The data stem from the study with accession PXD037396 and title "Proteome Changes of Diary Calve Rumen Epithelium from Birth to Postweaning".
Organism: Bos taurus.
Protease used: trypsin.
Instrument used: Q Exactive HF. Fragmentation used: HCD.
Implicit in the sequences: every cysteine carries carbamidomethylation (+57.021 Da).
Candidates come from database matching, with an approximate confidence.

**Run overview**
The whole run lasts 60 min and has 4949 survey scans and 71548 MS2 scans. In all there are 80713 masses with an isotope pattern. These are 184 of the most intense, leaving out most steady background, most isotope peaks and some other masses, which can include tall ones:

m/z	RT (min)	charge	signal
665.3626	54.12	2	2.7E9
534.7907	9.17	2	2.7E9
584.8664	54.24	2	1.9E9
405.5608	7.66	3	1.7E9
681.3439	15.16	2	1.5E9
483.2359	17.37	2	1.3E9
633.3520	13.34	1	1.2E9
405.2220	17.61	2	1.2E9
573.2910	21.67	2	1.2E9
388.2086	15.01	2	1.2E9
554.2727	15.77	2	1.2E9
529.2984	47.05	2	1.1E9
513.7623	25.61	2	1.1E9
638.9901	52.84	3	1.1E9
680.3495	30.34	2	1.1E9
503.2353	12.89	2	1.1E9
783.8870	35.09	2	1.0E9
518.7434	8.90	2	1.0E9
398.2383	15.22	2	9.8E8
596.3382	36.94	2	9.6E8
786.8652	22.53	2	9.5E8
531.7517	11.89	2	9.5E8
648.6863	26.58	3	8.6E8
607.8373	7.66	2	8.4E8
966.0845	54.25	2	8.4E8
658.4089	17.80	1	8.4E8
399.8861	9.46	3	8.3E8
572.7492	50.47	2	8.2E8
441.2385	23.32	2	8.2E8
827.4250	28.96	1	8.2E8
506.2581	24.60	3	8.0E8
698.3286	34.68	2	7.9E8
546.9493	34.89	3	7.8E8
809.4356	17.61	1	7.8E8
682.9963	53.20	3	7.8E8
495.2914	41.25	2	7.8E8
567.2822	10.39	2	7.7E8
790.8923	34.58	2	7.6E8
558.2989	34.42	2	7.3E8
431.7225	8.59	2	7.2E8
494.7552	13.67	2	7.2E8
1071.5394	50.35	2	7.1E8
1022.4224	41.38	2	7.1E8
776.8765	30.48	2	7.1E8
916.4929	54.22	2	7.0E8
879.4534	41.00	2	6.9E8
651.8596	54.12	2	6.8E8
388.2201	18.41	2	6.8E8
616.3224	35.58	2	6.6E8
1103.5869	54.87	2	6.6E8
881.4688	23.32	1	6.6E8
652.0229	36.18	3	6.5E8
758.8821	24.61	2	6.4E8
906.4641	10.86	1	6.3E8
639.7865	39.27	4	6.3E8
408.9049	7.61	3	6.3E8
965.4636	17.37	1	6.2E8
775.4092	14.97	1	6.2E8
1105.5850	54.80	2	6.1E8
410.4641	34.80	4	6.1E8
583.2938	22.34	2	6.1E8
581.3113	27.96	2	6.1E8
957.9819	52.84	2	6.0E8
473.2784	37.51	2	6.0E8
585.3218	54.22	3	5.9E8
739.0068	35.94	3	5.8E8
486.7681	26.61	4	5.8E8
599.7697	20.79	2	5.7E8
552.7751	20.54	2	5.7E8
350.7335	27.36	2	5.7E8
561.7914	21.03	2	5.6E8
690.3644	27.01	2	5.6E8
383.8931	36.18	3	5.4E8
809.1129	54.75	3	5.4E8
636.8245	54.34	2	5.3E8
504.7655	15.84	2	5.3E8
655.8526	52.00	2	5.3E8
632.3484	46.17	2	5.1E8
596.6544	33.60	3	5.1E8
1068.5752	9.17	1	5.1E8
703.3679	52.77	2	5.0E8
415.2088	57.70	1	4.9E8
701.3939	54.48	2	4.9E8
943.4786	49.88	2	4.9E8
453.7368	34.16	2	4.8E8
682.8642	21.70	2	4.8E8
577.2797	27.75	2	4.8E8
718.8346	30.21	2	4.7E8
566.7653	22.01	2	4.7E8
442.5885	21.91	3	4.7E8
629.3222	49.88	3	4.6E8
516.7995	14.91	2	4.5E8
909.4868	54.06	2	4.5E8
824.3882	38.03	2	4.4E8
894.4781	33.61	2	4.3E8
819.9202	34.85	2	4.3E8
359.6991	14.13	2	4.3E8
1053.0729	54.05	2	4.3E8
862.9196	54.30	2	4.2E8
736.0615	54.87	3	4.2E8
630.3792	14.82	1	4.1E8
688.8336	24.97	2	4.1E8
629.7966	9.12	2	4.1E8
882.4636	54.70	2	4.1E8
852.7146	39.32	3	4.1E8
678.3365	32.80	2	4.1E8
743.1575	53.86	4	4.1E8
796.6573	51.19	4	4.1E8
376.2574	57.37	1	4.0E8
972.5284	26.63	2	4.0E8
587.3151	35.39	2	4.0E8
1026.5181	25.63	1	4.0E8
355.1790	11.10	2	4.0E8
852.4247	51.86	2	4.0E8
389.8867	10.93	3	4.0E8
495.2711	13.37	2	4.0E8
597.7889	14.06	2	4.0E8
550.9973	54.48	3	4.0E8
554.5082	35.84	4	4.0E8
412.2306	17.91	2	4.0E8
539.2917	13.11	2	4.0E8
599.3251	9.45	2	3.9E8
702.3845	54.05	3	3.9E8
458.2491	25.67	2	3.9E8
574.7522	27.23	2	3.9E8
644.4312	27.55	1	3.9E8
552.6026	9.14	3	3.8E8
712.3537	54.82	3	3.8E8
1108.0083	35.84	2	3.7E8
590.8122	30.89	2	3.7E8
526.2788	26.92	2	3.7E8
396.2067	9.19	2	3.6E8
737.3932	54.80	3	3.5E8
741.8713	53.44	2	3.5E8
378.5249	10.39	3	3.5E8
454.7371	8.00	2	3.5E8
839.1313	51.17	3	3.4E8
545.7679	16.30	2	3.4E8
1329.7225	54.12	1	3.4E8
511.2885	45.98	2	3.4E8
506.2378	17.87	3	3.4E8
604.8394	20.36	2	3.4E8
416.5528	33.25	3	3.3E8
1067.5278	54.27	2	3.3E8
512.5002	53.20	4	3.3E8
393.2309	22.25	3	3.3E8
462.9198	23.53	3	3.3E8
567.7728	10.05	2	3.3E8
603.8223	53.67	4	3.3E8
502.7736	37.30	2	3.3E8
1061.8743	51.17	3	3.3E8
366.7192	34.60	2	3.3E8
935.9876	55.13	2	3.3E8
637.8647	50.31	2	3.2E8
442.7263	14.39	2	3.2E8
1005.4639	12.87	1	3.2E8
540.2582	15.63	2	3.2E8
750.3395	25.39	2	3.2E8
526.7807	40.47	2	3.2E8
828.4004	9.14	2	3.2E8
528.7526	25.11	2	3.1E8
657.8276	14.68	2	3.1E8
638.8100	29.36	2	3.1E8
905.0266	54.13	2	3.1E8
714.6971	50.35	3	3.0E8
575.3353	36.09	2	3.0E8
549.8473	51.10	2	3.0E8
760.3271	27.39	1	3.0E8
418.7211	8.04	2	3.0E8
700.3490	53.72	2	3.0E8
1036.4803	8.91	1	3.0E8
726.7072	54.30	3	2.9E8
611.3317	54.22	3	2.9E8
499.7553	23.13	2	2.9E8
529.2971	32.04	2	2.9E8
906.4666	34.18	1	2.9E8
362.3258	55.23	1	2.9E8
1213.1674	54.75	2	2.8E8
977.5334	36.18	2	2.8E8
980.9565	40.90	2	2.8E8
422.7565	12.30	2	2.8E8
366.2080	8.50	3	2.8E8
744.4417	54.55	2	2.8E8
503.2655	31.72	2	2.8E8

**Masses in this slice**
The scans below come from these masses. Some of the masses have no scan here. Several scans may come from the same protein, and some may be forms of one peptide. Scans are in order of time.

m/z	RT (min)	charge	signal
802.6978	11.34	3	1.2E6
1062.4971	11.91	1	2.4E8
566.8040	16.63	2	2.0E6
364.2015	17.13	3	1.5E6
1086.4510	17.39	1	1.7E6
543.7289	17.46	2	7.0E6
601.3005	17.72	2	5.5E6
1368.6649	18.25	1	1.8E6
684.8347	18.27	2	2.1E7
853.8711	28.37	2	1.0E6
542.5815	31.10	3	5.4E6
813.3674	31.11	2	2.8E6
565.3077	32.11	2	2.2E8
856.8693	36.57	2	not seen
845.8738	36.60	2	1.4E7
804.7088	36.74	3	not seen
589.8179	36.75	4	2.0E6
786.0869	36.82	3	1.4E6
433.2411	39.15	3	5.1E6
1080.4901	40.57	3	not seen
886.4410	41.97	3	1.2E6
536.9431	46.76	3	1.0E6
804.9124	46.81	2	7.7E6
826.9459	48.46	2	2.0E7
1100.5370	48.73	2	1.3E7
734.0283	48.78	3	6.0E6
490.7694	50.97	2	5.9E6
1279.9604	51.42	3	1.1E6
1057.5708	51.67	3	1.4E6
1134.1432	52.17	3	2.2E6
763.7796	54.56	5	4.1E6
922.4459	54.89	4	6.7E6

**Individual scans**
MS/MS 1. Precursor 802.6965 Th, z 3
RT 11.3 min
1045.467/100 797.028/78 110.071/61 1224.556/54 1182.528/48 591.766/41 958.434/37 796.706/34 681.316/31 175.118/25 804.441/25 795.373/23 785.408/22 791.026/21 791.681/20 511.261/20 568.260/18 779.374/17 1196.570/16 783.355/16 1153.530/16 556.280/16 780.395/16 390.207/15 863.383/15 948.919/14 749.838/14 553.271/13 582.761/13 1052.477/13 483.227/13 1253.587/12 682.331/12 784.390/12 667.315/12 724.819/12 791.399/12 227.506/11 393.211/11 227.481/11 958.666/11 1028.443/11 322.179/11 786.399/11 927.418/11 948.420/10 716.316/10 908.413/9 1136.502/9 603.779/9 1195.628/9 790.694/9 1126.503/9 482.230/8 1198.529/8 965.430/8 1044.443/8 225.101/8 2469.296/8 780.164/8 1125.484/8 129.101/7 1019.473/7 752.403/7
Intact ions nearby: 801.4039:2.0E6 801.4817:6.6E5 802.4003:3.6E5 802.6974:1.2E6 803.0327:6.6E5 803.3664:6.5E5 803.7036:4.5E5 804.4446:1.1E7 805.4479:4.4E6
Fragment assignments: 175.118 is y1, 390.207 is y3, 553.271 is y4, 795.373 is y6, 958.434 is y7, 1045.467 is y8, 1182.528 is y9, 591.766 is y9^2+, 1253.587 is y10, 749.838 is y13^2+, 948.420 is y17^2+, 1125.484 is y21^2+, 511.261 is b5, 779.374 is b8, 908.413 is b9, 965.430 is b10, 483.227 is b10^2+, 1052.477 is b11, 1153.530 is b12, 1224.556 is b13, 681.316 is b14^2+, 724.819 is b15^2+, 863.383 is b17^2+, 927.418 is b18^2+, 1028.443 is y8-17, 582.761 is y9-18^2+, 1136.502 is b12-17, 568.260 is b12-18^2+, 603.779 is b13-18^2+, 716.316 is b15-17^2+, 1196.570 is a13, 796.706 is parent-18^3+, 797.028 is parent-17^3+, 110.071 is imm. H, 948.919 is y17^2+ 13C
Candidate: RPGAEPGNEGSTAHSYNQYSQR (99%)
Source protein: Fibronectin (FN1, P07589)

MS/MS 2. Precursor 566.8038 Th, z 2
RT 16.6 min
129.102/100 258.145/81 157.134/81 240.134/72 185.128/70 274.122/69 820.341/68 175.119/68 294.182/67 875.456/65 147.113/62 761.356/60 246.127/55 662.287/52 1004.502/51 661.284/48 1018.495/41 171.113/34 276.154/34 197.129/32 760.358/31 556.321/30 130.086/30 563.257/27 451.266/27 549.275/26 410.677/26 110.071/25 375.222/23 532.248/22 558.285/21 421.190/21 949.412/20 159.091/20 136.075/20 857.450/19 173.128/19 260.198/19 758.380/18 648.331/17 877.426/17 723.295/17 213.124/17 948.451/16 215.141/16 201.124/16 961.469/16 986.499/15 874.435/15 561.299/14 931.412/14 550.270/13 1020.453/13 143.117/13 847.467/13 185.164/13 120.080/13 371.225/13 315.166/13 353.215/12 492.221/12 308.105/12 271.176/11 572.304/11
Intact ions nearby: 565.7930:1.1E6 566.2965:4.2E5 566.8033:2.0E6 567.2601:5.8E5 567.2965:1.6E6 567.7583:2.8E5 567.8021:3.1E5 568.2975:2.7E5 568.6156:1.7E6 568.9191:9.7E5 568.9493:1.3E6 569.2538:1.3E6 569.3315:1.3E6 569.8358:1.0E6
Fragment assignments: 147.113 is y1, 276.154 is y2, 375.222 is y3, 561.299 is y4, 648.331 is y5, 875.456 is y7, 1004.502 is y8, 258.145 is b2, 371.225 is b3, 572.304 is b5, 758.380 is b6, 857.450 is b7, 986.499 is b8, 129.102 is y1-18, 130.086 is y1-17, 240.134 is b2-18, 353.215 is b3-18, 558.285 is parent-17^2+, 315.166 is int. INS, 159.091 is imm. W
Candidate: KEINSWVEK (99%)
Source protein: Serpin B10 (SERPINB10, A5PJK0)

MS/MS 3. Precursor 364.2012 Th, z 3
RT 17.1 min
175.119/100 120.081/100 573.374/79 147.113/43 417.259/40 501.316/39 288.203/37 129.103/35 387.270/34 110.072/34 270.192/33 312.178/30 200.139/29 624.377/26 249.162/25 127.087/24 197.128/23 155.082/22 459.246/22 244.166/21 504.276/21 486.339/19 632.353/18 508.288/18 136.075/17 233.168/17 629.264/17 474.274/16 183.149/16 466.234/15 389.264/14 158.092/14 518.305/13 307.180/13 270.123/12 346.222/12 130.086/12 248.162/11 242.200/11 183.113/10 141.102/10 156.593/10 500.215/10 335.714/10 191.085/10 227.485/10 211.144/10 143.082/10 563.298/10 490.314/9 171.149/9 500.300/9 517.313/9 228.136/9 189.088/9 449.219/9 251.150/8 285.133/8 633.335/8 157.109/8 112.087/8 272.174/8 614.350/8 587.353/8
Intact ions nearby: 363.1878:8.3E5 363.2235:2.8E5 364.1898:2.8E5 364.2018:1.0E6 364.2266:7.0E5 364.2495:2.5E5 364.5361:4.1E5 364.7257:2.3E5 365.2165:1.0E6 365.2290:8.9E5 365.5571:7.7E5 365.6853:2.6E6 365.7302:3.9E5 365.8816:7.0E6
Fragment assignments: 175.119 is y1, 312.178 is y2, 156.593 is y2^2+, 459.246 is y3, 270.192 is b2, 417.259 is b3, 518.305 is b4, 632.353 is b5, 157.109 is y1-18, 158.092 is y1-17, 127.087 is b2-17^2+, 500.300 is b4-18, 242.200 is a2, 389.264 is a3, 490.314 is a4, 110.072 is imm. H, 112.087 is imm. R-17, 120.081 is imm. F
Candidate: RIFTNFHR (50%); alternatively RLFTNFHR (50%)
Leucine and isoleucine cannot be told apart here.
Source protein: Phosphatidylinositol transfer protein beta isoform (PITPNB, Q9TR36) (or a close relative)

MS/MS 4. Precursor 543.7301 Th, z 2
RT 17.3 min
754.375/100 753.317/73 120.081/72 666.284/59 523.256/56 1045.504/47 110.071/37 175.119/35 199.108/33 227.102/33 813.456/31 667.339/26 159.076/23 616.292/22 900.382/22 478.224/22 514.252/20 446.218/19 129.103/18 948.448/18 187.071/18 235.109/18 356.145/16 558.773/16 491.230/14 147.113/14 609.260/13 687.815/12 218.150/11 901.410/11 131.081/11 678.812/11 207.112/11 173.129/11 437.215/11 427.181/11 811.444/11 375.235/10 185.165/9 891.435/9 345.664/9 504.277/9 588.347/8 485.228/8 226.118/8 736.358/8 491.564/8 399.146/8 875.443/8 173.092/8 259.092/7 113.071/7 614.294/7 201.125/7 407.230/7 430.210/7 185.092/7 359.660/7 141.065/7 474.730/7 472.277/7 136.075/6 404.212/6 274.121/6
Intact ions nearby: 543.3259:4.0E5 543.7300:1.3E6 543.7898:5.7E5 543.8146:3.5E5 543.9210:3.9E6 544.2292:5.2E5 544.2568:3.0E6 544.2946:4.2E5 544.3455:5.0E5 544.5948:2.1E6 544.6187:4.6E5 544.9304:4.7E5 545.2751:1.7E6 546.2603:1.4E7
Fragment assignments: 175.119 is y1, 478.224 is y4, 609.260 is y5, 666.284 is y6, 753.317 is y7, 900.382 is y8, 187.071 is b2, 159.076 is a2, 120.081 is imm. F
Candidate: ADFSGMSSER (99%)
Source protein: Serpin B10 (SERPINB10, A5PJK0)
Probably co-isolated: ASPEEAPGHSYESLR (3+, m/z 543.92): 375.235 is y3, 504.277 is y4, 667.339 is y5, 754.375 is y6, 948.448 is y8, 1045.504 is y9

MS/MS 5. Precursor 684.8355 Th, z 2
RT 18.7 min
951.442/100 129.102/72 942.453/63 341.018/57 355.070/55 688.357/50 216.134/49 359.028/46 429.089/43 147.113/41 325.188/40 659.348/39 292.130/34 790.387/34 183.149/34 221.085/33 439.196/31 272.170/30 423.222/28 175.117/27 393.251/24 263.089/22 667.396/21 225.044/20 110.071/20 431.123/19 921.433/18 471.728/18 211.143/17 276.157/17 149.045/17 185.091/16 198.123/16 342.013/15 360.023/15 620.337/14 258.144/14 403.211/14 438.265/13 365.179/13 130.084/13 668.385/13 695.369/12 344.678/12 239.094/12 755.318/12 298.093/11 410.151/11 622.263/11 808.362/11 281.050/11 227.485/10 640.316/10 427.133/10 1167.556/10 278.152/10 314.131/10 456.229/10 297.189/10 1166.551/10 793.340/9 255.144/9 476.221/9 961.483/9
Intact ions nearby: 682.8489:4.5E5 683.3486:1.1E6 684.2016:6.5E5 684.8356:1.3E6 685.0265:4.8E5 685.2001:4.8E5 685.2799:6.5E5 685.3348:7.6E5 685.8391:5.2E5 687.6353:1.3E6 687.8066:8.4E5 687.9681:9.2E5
Fragment assignments: 147.113 is y1, 278.152 is y2, 365.179 is y3, 755.318 is y6, 951.442 is y8, 476.221 is y8^2+, 1166.551 is y10, 129.102 is y1-18, 130.084 is y1-17, 185.091 is b2-18, 1167.556 is y10 13C
Candidate: TTSKPVQMMSMK (90%)
Source protein: Serpin B10 (SERPINB10, A5PJK0)

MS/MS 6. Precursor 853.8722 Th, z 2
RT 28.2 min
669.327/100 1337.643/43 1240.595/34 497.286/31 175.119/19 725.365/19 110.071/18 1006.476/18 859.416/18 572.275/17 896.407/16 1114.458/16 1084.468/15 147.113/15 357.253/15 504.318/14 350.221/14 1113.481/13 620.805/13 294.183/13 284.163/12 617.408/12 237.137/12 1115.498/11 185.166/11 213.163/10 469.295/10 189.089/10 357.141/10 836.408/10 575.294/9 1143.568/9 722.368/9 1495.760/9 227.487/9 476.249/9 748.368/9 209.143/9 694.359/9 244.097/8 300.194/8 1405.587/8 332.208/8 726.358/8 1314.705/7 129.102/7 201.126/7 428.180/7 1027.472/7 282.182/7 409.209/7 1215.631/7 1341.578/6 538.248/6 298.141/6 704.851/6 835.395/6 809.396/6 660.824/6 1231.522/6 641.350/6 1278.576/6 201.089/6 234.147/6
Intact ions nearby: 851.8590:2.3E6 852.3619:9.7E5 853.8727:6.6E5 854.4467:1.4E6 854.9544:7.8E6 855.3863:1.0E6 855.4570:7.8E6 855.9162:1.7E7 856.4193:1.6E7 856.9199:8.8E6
Fragment assignments: 147.113 is y1, 234.147 is y2, 476.249 is y4, 694.359 is y6, 809.396 is y7, 896.407 is y8, 1027.472 is y9, 1231.522 is y11, 1405.587 is y13, 189.089 is b2, 129.102 is y1-18, 284.163 is b3-18
Candidate: STLSSM(ox)GMSDAFNQSK (90%)
Source protein: Serpin B10 (SERPINB10, A5PJK0)

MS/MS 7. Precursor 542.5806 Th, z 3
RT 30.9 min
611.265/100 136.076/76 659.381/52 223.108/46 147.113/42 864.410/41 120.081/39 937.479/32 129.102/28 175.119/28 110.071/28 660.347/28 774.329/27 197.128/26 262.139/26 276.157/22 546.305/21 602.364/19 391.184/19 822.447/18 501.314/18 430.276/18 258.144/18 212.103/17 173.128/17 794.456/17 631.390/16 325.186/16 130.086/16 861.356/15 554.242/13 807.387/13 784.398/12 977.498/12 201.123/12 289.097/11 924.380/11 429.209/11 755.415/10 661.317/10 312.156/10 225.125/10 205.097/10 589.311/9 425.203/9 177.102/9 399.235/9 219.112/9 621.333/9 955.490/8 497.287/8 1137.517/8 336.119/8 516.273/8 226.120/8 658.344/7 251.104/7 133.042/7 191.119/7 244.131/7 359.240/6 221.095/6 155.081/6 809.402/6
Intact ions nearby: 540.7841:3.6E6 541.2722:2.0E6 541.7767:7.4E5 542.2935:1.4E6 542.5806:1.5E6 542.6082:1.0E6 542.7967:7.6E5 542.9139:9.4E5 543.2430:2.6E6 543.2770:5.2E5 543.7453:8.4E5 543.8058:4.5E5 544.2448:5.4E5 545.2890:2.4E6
Fragment assignments: 175.119 is y1, 516.273 is y4, 807.387 is y7, 864.410 is y8, 977.498 is y9, 1137.517 is y10, 201.123 is b2, 173.128 is a2, 110.071 is imm. H, 120.081 is imm. F, 133.042 is imm. C(cam)
Candidate: LSCQCLGFGSGHFR (99%)
Source protein: Fibronectin (FN1, P07589)

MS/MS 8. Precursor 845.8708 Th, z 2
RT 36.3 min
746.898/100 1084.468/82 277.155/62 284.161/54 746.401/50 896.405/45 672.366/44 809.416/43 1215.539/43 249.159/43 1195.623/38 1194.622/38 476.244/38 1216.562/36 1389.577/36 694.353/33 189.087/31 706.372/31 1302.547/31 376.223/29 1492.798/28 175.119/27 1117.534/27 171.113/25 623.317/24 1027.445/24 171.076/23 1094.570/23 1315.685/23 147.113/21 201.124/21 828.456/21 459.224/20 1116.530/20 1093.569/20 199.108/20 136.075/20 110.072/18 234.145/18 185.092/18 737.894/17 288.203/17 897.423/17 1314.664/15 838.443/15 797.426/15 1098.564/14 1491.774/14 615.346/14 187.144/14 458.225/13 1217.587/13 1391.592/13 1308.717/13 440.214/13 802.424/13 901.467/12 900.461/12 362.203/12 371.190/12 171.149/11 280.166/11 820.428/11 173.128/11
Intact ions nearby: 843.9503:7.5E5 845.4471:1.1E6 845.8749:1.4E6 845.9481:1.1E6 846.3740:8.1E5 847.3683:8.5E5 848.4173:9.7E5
Compared with scan 6, the neutral mass is about 16.00 Da lighter. Recurring here: scan 6's b2, y1, y2, y6 and y8. Shifted by that mass: scan 6's y13 to 1389.577.
Fragment assignments: 147.113 is y1, 234.145 is y2, 362.203 is y3, 623.317 is y5, 694.353 is y6, 896.405 is y8, 1027.445 is y9, 1084.468 is y10, 1302.547 is y12, 1389.577 is y13, 189.087 is b2, 459.224 is y4-17, 171.076 is b2-18, 284.161 is b3-18, 371.190 is b4-18, 458.225 is b5-18
Candidate: STLSSMGMSDAFNQSK (99%)
Source protein: Serpin B10 (SERPINB10, A5PJK0)
Probably co-isolated: YLVVVTDGHPLEGYK (2+, m/z 845.45): 277.155 is b2, 376.223 is b3, 900.461 is y8, 1116.530 is y10, 1314.664 is y12

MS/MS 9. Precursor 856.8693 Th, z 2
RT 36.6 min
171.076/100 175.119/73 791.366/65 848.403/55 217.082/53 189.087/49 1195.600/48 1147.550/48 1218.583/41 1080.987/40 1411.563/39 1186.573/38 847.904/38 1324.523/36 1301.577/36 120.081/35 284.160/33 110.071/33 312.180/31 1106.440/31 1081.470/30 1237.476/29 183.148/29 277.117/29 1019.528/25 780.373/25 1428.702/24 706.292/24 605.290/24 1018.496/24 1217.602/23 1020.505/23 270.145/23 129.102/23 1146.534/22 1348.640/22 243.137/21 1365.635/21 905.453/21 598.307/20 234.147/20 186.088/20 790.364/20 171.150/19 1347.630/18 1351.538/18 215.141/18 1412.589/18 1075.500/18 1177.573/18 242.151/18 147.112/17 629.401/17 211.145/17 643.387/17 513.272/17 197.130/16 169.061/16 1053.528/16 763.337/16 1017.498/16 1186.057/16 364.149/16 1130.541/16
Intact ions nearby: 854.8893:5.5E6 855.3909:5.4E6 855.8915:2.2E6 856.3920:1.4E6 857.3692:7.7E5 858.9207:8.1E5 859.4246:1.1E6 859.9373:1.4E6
Relative to scan 8, the neutral mass is about 22.00 Da heavier. Shared peaks include scan 8's b2, y1 and y2. Moved by the same mass: that scan's y10 to 1106.440, y12 to 1324.523, y13 to 1411.563.
Fragment assignments: 147.112 is y1, 234.147 is y2, 1106.440 is y10, 1324.523 is y12, 1411.563 is y13, 706.292 is y13^2+, 189.087 is b2, 1237.476 is b12, 1351.538 is b13, 129.102 is y1-18, 171.076 is b2-18, 284.160 is b3-18, 120.081 is imm. F
Candidate: STLSSMGMSDAFNQSK and a sodium ion in place of a proton (+21.982 Da), position not fixed by the fragments (90%)
Source protein: Serpin B10 (SERPINB10, A5PJK0)

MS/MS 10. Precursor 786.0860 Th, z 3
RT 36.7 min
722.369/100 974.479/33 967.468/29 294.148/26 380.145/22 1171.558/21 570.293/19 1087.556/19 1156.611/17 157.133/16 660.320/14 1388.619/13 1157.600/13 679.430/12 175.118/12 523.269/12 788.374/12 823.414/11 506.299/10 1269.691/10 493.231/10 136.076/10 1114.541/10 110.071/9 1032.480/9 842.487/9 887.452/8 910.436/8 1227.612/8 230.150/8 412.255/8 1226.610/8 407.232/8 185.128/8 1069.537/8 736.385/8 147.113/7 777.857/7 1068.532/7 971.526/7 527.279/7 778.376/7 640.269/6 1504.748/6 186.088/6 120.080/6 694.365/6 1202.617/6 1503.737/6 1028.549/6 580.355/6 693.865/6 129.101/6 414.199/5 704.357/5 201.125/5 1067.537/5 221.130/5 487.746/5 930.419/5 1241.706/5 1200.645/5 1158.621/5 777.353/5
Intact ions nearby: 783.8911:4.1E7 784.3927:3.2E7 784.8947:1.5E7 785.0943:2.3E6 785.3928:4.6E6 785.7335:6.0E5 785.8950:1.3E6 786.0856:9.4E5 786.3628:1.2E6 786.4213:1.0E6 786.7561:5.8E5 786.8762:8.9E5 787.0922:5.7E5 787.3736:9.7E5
Fragment assignments: 175.118 is y1, 660.320 is y5, 788.374 is y6, 887.452 is y7, 974.479 is y8, 487.746 is y8^2+, 1087.556 is y9, 1200.645 is y10, 580.355 is b6, 679.430 is b7, 842.487 is b8, 971.526 is b9, 1028.549 is b10, 1156.611 is b11, 1269.691 is b12, 570.293 is b11-17^2+, 1241.706 is a12, 412.255 is int. GQLI, 110.071 is imm. H, 136.076 is imm. Y
Candidate: GLRPGVVYEGQLISVQHYGQR (99%)
Source protein: Fibronectin (FN1, P07589)
Probably co-isolated: AIGCGFGSSGGSSSTIK (2+, m/z 786.87): 147.113 is y1, 185.128 is b2, 736.385 is y8, 823.414 is y9, 967.468 is y11, 1114.541 is y12, 1171.558 is y13

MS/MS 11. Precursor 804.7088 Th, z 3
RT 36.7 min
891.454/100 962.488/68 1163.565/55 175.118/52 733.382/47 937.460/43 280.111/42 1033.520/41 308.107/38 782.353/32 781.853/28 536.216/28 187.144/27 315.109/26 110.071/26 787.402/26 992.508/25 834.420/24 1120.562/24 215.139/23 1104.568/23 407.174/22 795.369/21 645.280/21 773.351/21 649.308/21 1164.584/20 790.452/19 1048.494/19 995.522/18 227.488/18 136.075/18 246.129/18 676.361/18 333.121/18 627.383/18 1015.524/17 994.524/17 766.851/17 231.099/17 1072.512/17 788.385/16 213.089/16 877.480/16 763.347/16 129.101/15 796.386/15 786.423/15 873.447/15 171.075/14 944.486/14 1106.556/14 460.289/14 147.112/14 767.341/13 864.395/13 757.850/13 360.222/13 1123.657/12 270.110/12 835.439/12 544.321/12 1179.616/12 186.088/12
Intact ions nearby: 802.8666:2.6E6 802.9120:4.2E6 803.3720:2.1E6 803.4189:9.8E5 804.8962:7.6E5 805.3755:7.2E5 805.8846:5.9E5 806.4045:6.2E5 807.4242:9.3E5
Fragment assignments: 175.118 is y1, 460.289 is y4, 676.361 is y6, 733.382 is y7, 834.420 is y8, 891.454 is y9, 962.488 is y10, 1033.520 is y11, 1104.568 is y12, 308.107 is b2, 407.174 is b3, 536.216 is b4, 649.308 is b5, 763.347 is b6, 873.447 is y9-18, 944.486 is y10-18, 1015.524 is y11-18, 280.111 is a2, 186.088 is int. QG, 213.089 is int. TE-18, 231.099 is int. TE
Candidate: CFVEINEQGTEAAAGTGSEVSVR isolated at M+1 (95%)
Source protein: Serpin B10 (SERPINB10, A5PJK0)

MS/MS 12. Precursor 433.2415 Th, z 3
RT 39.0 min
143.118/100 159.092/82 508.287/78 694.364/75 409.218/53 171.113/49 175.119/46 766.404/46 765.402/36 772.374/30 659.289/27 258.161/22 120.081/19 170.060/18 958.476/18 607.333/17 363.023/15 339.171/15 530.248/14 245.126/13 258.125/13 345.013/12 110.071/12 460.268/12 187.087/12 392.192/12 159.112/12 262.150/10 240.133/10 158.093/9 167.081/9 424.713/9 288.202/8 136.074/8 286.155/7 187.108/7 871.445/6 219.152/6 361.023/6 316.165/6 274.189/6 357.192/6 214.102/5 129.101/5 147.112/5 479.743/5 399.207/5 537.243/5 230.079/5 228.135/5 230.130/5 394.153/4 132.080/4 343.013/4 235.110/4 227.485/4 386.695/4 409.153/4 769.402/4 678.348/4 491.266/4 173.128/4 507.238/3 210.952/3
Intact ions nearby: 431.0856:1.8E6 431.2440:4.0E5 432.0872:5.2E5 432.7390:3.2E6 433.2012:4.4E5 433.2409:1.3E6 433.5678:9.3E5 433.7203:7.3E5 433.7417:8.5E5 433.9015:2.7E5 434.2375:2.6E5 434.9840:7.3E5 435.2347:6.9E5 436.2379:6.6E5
Fragment assignments: -
Candidate: none found
Some peaks fit a peptide that may have been co-isolated: VAWVFSR (2+, m/z 432.74): 171.113 is b2, 175.119 is y1, 262.150 is y2, 357.192 is b3, 409.218 is y3, 508.287 is y4, 694.364 is y5, 765.402 is y6

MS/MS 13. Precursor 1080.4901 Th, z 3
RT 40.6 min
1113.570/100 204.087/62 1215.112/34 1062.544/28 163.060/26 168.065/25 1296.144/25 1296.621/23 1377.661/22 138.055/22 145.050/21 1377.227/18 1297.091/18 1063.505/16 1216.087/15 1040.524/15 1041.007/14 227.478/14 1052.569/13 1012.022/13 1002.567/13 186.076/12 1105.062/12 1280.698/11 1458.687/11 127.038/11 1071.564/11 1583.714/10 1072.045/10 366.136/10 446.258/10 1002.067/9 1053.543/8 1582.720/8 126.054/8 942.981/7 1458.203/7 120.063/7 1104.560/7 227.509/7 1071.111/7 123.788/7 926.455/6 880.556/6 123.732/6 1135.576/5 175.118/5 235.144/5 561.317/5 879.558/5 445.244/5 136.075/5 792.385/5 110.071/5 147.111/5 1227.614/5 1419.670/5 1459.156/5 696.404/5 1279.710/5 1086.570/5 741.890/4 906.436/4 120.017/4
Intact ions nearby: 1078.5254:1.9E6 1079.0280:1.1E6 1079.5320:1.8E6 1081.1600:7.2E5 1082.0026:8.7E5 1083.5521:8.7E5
Fragment assignments: -
Candidate: none found

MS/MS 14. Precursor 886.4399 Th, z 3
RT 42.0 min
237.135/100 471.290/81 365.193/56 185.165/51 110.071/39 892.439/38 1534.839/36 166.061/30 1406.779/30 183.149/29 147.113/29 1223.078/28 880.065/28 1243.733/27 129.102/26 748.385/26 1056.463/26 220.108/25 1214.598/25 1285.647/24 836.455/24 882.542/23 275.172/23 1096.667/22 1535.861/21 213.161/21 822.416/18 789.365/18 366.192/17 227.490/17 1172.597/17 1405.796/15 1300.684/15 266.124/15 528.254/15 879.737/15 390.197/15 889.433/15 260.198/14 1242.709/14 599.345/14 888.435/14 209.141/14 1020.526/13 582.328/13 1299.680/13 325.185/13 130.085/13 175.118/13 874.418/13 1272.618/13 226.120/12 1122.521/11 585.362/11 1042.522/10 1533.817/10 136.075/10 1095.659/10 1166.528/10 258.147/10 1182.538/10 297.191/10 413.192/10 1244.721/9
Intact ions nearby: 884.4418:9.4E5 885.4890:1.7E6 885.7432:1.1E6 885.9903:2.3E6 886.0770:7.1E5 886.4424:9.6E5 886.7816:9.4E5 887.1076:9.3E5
Fragment assignments: -
Candidate: no reliable match
Some peaks fit a peptide that may have been co-isolated: VHQYFNVGLIQPGAVK (2+, m/z 885.49): 147.113 is y1, 237.135 is b2, 365.193 is b3, 471.290 is y5, 528.254 is b4, 789.365 is b6, 882.542 is y9, 888.435 is b7, 1095.659 is y11, 1299.680 is b11

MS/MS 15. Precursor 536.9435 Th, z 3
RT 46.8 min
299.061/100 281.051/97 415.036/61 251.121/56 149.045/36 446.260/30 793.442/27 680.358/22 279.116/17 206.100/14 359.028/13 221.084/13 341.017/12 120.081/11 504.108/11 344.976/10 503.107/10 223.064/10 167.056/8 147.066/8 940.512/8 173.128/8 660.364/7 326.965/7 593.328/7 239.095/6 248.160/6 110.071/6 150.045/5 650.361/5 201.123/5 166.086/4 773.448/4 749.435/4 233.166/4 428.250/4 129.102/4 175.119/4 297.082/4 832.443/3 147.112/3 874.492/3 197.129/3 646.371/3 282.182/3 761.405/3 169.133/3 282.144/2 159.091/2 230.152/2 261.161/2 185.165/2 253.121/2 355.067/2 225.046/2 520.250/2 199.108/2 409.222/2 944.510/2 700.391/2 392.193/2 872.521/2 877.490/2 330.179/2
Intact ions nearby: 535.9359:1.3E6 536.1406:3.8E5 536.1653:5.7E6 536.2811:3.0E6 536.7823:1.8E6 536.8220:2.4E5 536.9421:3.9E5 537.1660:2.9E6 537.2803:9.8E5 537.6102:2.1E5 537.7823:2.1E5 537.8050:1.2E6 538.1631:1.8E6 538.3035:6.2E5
Fragment assignments: 175.119 is y1, 409.222 is y3, 650.361 is y5, 749.435 is y6, 877.490 is y7, 392.193 is y3-17, 520.250 is y4-17, 120.081 is imm. F
Candidate: GTTAAQMAQVLQFSR (90%)
Source protein: Serpin B10 (SERPINB10, A5PJK0)
Probably co-isolated: MFLSFPTTK (2+, m/z 536.28): 147.112 is y1, 248.160 is y2, 279.116 is b2, 446.260 is y4, 593.328 is y5, 680.358 is y6, 793.442 is y7, 940.512 is y8

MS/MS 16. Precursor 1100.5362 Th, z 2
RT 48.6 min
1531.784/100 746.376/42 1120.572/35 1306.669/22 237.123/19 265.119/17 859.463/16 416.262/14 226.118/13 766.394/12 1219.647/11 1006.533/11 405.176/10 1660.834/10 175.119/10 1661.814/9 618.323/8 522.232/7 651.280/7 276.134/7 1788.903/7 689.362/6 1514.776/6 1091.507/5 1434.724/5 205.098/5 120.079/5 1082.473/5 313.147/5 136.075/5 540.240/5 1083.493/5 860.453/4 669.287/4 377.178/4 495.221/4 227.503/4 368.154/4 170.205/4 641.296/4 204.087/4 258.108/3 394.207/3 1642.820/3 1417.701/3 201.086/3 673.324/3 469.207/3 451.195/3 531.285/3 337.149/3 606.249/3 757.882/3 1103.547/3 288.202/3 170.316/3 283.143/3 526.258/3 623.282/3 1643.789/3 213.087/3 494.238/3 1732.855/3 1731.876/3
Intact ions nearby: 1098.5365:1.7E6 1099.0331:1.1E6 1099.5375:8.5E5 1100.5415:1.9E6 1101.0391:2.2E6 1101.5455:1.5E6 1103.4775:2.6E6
Fragment assignments: 175.119 is y1, 288.202 is y2, 416.262 is y3, 531.285 is y4, 618.323 is y5, 689.362 is y6, 746.376 is y7, 859.463 is y8, 1006.533 is y9, 1120.572 is y10, 1219.647 is y11, 1306.669 is y12, 1434.724 is y13, 1531.784 is y14, 766.394 is y14^2+, 1660.834 is y15, 1731.876 is y16, 1788.903 is y17, 265.119 is b2, 469.207 is b4, 540.240 is b5, 669.287 is b6, 1103.547 is y10-17, 1417.701 is y13-17, 1514.776 is y14-17, 757.882 is y14-17^2+, 1642.820 is y15-18, 1643.789 is y15-17, 451.195 is b4-18, 522.232 is b5-18, 651.280 is b6-18, 237.123 is a2, 641.296 is a6, 201.086 is int. AE, 205.098 is int. FG, 226.118 is int. PQ, 258.108 is int. GAE, 276.134 is int. FGA, 405.176 is int. FGAE, 526.258 is int. PQSVN, 120.079 is imm. F, 136.075 is imm. Y
Candidate: TYFGAEPQSVNFIGASDQIR (99%)
Source protein: Serpin B10 (SERPINB10, A5PJK0)

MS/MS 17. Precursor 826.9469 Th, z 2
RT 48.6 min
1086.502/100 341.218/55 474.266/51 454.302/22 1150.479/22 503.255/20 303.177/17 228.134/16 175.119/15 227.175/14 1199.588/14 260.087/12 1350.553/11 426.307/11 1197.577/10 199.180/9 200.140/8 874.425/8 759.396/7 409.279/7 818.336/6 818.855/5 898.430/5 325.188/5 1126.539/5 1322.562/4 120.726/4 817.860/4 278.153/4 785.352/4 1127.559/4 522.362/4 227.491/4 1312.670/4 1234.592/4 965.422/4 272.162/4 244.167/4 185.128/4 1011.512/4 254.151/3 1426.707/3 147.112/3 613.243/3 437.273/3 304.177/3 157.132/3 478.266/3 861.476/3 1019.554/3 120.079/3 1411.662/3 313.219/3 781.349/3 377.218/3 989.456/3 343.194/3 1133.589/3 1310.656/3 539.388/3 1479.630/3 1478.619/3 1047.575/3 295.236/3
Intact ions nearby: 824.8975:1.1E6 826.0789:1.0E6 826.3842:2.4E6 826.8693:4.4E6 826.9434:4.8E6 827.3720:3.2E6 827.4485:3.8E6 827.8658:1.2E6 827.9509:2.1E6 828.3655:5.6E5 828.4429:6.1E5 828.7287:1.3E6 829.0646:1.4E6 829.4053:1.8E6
Fragment assignments: 175.119 is y1, 377.218 is y3, 474.266 is y4, 759.396 is y7, 874.425 is y8, 989.456 is y9, 1086.502 is y10, 1199.588 is y11, 1312.670 is y12, 1426.707 is y13, 227.175 is b2, 341.218 is b3, 454.302 is b4, 437.273 is b4-17, 1047.575 is b10-17, 199.180 is a2, 313.219 is a3, 426.307 is a4, 200.140 is int. LN-28, 228.134 is int. LN, 613.243 is int. PDDAVD
Candidate: ILNLLPDDAVDPTTR (99%)
Source protein: Serpin B10 (SERPINB10, A5PJK0)

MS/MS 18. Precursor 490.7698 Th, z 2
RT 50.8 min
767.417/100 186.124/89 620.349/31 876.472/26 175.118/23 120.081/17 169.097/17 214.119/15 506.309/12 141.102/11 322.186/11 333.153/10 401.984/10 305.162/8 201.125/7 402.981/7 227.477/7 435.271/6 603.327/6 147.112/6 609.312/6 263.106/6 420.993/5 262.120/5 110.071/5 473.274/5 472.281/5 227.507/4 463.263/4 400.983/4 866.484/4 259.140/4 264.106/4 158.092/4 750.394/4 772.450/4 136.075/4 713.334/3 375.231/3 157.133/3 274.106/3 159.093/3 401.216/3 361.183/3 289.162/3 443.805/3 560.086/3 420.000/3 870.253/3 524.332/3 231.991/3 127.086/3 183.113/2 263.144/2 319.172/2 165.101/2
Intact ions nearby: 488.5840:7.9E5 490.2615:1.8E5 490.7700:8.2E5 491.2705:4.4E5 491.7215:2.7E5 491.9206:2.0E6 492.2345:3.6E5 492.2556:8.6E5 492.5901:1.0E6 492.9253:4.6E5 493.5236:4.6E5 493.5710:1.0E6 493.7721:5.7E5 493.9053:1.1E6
Fragment assignments: 175.118 is y1, 322.186 is y2, 435.271 is y3, 506.309 is y4, 620.349 is y5, 767.417 is y6, 866.484 is y7, 214.119 is b2, 361.183 is b3, 158.092 is y1-17, 305.162 is y2-17, 603.327 is y5-17, 750.394 is y6-17, 186.124 is a2, 262.120 is int. FN, 333.153 is int. FNA, 120.081 is imm. F
Candidate: NVFNALFR (99%)
Source protein: Mitochondrial 2-oxoglutarate/malate carrier protein (SLC25A11, P22292)

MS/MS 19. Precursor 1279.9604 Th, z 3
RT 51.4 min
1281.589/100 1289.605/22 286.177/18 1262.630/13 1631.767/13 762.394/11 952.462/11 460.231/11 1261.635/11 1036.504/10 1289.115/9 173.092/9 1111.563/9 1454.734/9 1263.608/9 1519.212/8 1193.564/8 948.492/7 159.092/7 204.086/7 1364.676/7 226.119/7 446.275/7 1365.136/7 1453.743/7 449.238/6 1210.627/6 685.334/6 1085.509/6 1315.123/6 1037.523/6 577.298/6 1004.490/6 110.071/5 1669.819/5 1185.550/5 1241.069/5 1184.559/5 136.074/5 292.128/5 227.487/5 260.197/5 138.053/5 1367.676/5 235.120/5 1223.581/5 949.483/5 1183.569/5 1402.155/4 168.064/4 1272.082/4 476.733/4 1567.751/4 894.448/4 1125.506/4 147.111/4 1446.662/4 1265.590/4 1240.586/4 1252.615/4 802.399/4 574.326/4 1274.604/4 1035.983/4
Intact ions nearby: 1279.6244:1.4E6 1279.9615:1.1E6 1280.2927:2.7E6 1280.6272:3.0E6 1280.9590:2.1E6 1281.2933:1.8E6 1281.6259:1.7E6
Fragment assignments: 147.111 is y1, 260.197 is y2, 446.275 is y3, 574.326 is y4, 762.394 is y6, 948.492 is y8, 1111.563 is y9, 1210.627 is y10, 1453.743 is y13, 1669.819 is y15, 1240.586 is y22^2+, 1289.115 is y23^2+, 173.092 is b2, 286.177 is b3, 449.238 is b4, 577.298 is b5, 802.399 is b7, 1036.504 is b9, 1261.635 is b11, 1184.559 is b21-17^2+, 460.231 is int. PQPH, 110.071 is imm. H, 136.074 is imm. Y, 159.092 is imm. W, 1262.630 is b11 13C
Candidate: TAIYQPQPHPQPPPYGHCVTDSGVVYSVGMQWLK (99%)
Source protein: Fibronectin (FN1, P07589)

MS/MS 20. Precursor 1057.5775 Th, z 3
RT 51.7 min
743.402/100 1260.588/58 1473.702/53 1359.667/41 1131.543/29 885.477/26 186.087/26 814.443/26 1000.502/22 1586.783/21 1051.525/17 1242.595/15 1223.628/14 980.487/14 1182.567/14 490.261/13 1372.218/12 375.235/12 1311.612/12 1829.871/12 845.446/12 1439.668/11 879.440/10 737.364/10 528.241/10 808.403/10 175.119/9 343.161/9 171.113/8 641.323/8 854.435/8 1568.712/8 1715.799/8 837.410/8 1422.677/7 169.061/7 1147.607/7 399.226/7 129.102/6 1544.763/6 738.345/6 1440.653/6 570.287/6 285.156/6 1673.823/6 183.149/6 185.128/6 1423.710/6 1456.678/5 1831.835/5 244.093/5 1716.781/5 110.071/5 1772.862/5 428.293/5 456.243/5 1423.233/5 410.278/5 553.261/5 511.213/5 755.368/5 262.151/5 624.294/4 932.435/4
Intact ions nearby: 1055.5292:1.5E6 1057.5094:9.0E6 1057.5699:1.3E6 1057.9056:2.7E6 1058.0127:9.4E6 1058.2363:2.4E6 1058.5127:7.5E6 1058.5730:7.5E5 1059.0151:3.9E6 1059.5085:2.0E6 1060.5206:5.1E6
Fragment assignments: 175.119 is y1, 1147.607 is y10, 1359.667 is y12, 737.364 is y13^2+, 1544.763 is y14, 1673.823 is y15, 837.410 is y15^2+, 1223.628 is y22^2+, 1372.218 is y25^2+, 428.293 is b4, 1456.678 is y13-17, 410.278 is b4-18, 110.071 is imm. H
Candidate: KVVTPLSPPTNLHLEANPDTGVLTVSWER (90%)
Source protein: Fibronectin (FN1, P07589)
Probably co-isolated: GQVGGEINVEMDAAPGVDLSR (2+, m/z 1057.51): 186.087 is b2, 262.151 is y2, 285.156 is b3, 375.235 is y3, 490.261 is y4, 528.241 is b6, 641.323 is b7, 743.402 is y7, 755.368 is b8, 814.443 is y8, 854.435 is b9, 885.477 is y9, 1000.502 is y10, 1131.543 is y11, 1260.588 is y12, 1473.702 is y14, 1586.783 is y15, 1829.871 is y18

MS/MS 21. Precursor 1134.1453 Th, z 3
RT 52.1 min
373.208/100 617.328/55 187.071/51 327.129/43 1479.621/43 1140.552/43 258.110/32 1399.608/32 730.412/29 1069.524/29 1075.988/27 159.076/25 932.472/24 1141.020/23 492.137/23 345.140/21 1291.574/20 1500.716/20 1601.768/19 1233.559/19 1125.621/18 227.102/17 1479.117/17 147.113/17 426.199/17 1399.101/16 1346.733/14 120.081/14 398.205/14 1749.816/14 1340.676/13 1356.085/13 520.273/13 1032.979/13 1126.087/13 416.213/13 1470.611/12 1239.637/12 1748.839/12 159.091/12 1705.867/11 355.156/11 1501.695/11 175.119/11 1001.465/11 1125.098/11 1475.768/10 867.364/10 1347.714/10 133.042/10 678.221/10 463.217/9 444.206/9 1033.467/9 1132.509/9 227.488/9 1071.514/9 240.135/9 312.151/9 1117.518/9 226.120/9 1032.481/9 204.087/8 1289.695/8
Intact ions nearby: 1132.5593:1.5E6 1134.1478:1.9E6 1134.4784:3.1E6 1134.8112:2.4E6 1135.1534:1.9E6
Fragment assignments: 147.113 is y1, 373.208 is y3, 520.273 is y4, 617.328 is y5, 730.412 is y6, 932.472 is y8, 1069.524 is y9, 1140.552 is y10, 1239.637 is y11, 1340.676 is y12, 1500.716 is y13, 1601.768 is y14, 1748.839 is y15, 1032.481 is y18^2+, 1075.988 is y19^2+, 1233.559 is y21^2+, 1399.101 is y24^2+, 1479.117 is y25^2+, 187.071 is b2, 258.110 is b3, 345.140 is b4, 444.206 is b5, 1470.611 is y25-17^2+, 327.129 is b4-18, 426.199 is b5-18, 159.076 is a2, 416.213 is a5, 227.102 is int. PE, 492.137 is int. CSED, 120.081 is imm. F, 133.042 is imm. C(cam), 159.091 is imm. W, 1032.979 is y18^2+ 13C, 1399.608 is y24^2+ 13C, 1479.621 is y25^2+ 13C
Candidate: GEASVCSEDWESGEEFTCTVAHSDLPFPEK (99%)
Source protein: Ig mu chain C region (A0A3Q1M032)

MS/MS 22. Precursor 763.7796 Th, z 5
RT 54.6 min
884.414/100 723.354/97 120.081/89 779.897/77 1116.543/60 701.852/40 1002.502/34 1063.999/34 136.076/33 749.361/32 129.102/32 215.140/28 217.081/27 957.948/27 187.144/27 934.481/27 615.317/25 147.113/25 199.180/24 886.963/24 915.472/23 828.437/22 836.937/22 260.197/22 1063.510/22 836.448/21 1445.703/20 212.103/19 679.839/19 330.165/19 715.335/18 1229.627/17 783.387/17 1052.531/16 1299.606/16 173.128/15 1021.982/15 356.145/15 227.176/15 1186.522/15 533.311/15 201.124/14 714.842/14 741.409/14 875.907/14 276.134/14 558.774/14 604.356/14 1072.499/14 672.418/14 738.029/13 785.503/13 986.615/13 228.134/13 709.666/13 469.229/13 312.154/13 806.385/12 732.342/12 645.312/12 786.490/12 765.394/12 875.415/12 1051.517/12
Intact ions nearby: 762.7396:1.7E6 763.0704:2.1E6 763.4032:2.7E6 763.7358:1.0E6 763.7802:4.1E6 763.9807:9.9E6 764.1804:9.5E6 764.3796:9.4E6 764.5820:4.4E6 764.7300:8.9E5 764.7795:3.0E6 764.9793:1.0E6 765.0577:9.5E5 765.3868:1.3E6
Fragment assignments: 147.113 is y1, 260.197 is y2, 187.144 is y3^2+, 533.311 is y4, 741.409 is y6, 828.437 is y7, 915.472 is y8, 1002.502 is y9, 1116.543 is y10, 558.774 is y10^2+, 1229.627 is y11, 615.317 is y11^2+, 679.839 is y12^2+, 1445.703 is y13, 723.354 is y13^2+, 779.897 is y14^2+, 886.963 is y16^2+, 749.361 is b6, 806.385 is b7, 934.481 is b8, 645.312 is b11^2+, 701.852 is b12^2+, 783.387 is b13^2+, 884.414 is b15^2+, 957.948 is b16^2+, 1021.982 is b17^2+, 1072.499 is b18^2+, 715.335 is b18^3+, 129.102 is y1-18, 714.842 is y13-17^2+, 732.342 is b6-17, 875.415 is b15-18^2+, 875.907 is b15-17^2+, 1063.999 is b18-17^2+, 173.128 is int. IS-28, 199.180 is int. LI-28, 201.124 is int. IS, 215.140 is int. TL, 217.081 is int. SE, 227.176 is int. LI, 228.134 is int. IN, 276.134 is int. FQ, 312.154 is int. ISE-18, 330.165 is int. ISE, 356.145 is int. PEE, 469.229 is int. PEEI, 120.081 is imm. F, 136.076 is imm. Y
Candidate: KMEFNVGKPEEIYSDFQTLISEINSSSHACILK (99%)
Source protein: Serpin B10 (SERPINB10, A5PJK0)

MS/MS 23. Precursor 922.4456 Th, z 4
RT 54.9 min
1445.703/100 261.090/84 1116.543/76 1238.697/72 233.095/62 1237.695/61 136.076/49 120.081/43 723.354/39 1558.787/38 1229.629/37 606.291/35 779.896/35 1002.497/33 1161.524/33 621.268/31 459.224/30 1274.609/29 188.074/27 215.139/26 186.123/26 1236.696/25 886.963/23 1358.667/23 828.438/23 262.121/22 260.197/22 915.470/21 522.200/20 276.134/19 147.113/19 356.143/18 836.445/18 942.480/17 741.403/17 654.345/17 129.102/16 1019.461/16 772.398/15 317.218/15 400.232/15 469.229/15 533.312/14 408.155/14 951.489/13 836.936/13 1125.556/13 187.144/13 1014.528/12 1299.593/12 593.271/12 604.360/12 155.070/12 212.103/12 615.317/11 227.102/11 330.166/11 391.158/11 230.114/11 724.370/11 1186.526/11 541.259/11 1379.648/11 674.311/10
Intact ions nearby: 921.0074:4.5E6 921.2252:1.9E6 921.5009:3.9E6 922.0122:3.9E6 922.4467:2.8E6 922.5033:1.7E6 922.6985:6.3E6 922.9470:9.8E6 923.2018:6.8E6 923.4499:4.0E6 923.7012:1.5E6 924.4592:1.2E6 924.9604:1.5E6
Compared with scan 22, this peptide measures about 128.11 Da lighter. Recurring here: that scan's y9, y10, y11, y11^2+, y13, y13^2+, y14^2+ and y16^2+.
Fragment assignments: 147.113 is y1, 260.197 is y2, 187.144 is y3^2+, 533.312 is y4, 741.403 is y6, 828.438 is y7, 915.470 is y8, 1002.497 is y9, 1116.543 is y10, 1229.629 is y11, 615.317 is y11^2+, 1358.667 is y12, 1445.703 is y13, 723.354 is y13^2+, 1558.787 is y14, 779.896 is y14^2+, 836.445 is y15^2+, 886.963 is y16^2+, 1125.556 is y20^2+, 261.090 is b2, 408.155 is b3, 522.200 is b4, 621.268 is b5, 1161.524 is b10, 1274.609 is b11, 129.102 is y1-18, 942.480 is y17-17^2+, 233.095 is a2, 593.271 is a5, 186.123 is int. GK, 212.103 is int. QT-18, 215.139 is int. TL, 227.102 is int. PE, 230.114 is int. QT, 276.134 is int. FQ, 330.166 is int. ISE, 356.143 is int. PEE, 391.158 is int. EFN, 469.229 is int. PEEI, 120.081 is imm. F, 136.076 is imm. Y
Candidate: MEFNVGKPEEIYSDFQTLISEINSSSHACILK (99%)
Source protein: Serpin B10 (SERPINB10, A5PJK0)

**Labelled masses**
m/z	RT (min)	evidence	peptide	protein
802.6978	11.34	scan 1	RPGAEPGNEGSTAHSYNQYSQR	FN1
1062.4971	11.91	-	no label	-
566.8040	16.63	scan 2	KEINSWVEK	SERPINB10
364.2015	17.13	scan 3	RIFTNFHR (I or L uncertain)	PITPNB (or a close relative)
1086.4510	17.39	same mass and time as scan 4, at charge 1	ADFSGMSSER	SERPINB10
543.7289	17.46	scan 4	ADFSGMSSER	SERPINB10
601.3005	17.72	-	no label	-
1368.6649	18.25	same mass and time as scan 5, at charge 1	TTSKPVQMMSMK	SERPINB10
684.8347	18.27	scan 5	TTSKPVQMMSMK	SERPINB10
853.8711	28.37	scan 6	STLSSM(ox)GMSDAFNQSK	SERPINB10
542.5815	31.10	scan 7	LSCQCLGFGSGHFR	FN1
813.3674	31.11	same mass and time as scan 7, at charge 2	LSCQCLGFGSGHFR	FN1
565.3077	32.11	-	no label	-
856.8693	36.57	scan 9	STLSSMGMSDAFNQSK and a sodium ion in place of a proton (+21.982 Da), position not fixed by the fragments	SERPINB10
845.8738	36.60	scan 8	STLSSMGMSDAFNQSK	SERPINB10
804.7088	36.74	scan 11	CFVEINEQGTEAAAGTGSEVSVR isolated at M+1	SERPINB10
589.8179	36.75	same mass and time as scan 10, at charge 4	GLRPGVVYEGQLISVQHYGQR	FN1
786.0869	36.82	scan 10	GLRPGVVYEGQLISVQHYGQR	FN1
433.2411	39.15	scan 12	no label	-
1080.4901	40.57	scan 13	no label	-
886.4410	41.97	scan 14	no label	-
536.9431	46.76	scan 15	GTTAAQMAQVLQFSR	SERPINB10
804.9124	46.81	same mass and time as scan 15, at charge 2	GTTAAQMAQVLQFSR	SERPINB10
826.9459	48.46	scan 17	ILNLLPDDAVDPTTR	SERPINB10
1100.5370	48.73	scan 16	TYFGAEPQSVNFIGASDQIR	SERPINB10
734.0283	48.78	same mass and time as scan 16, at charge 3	TYFGAEPQSVNFIGASDQIR	SERPINB10
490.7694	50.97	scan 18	NVFNALFR	SLC25A11
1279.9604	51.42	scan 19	TAIYQPQPHPQPPPYGHCVTDSGVVYSVGMQWLK	FN1
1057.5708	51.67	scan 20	KVVTPLSPPTNLHLEANPDTGVLTVSWER	FN1
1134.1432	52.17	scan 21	GEASVCSEDWESGEEFTCTVAHSDLPFPEK	Ig mu chain C region (A0A3Q1M032)
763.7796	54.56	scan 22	KMEFNVGKPEEIYSDFQTLISEINSSSHACILK	SERPINB10
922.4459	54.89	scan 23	MEFNVGKPEEIYSDFQTLISEINSSSHACILK	SERPINB10

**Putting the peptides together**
- Scans 1, 7, 10, 19 and 20: 5 peptides of Fibronectin (FN1, P07589). These scans cover residues 292-325, 671-691, 1170-1198, 2323-2336 and 2427-2448 of its 2478 residues.
- Scans 2, 4, 5, 6, 8, 9, 11, 15, 16, 17, 22 and 23: 10 peptides of Serpin B10 (SERPINB10, A5PJK0). These scans cover residues 48-62, 77-109, 132-160, 166-180, 212-223, 304-329 and 340-362 of its 397 residues.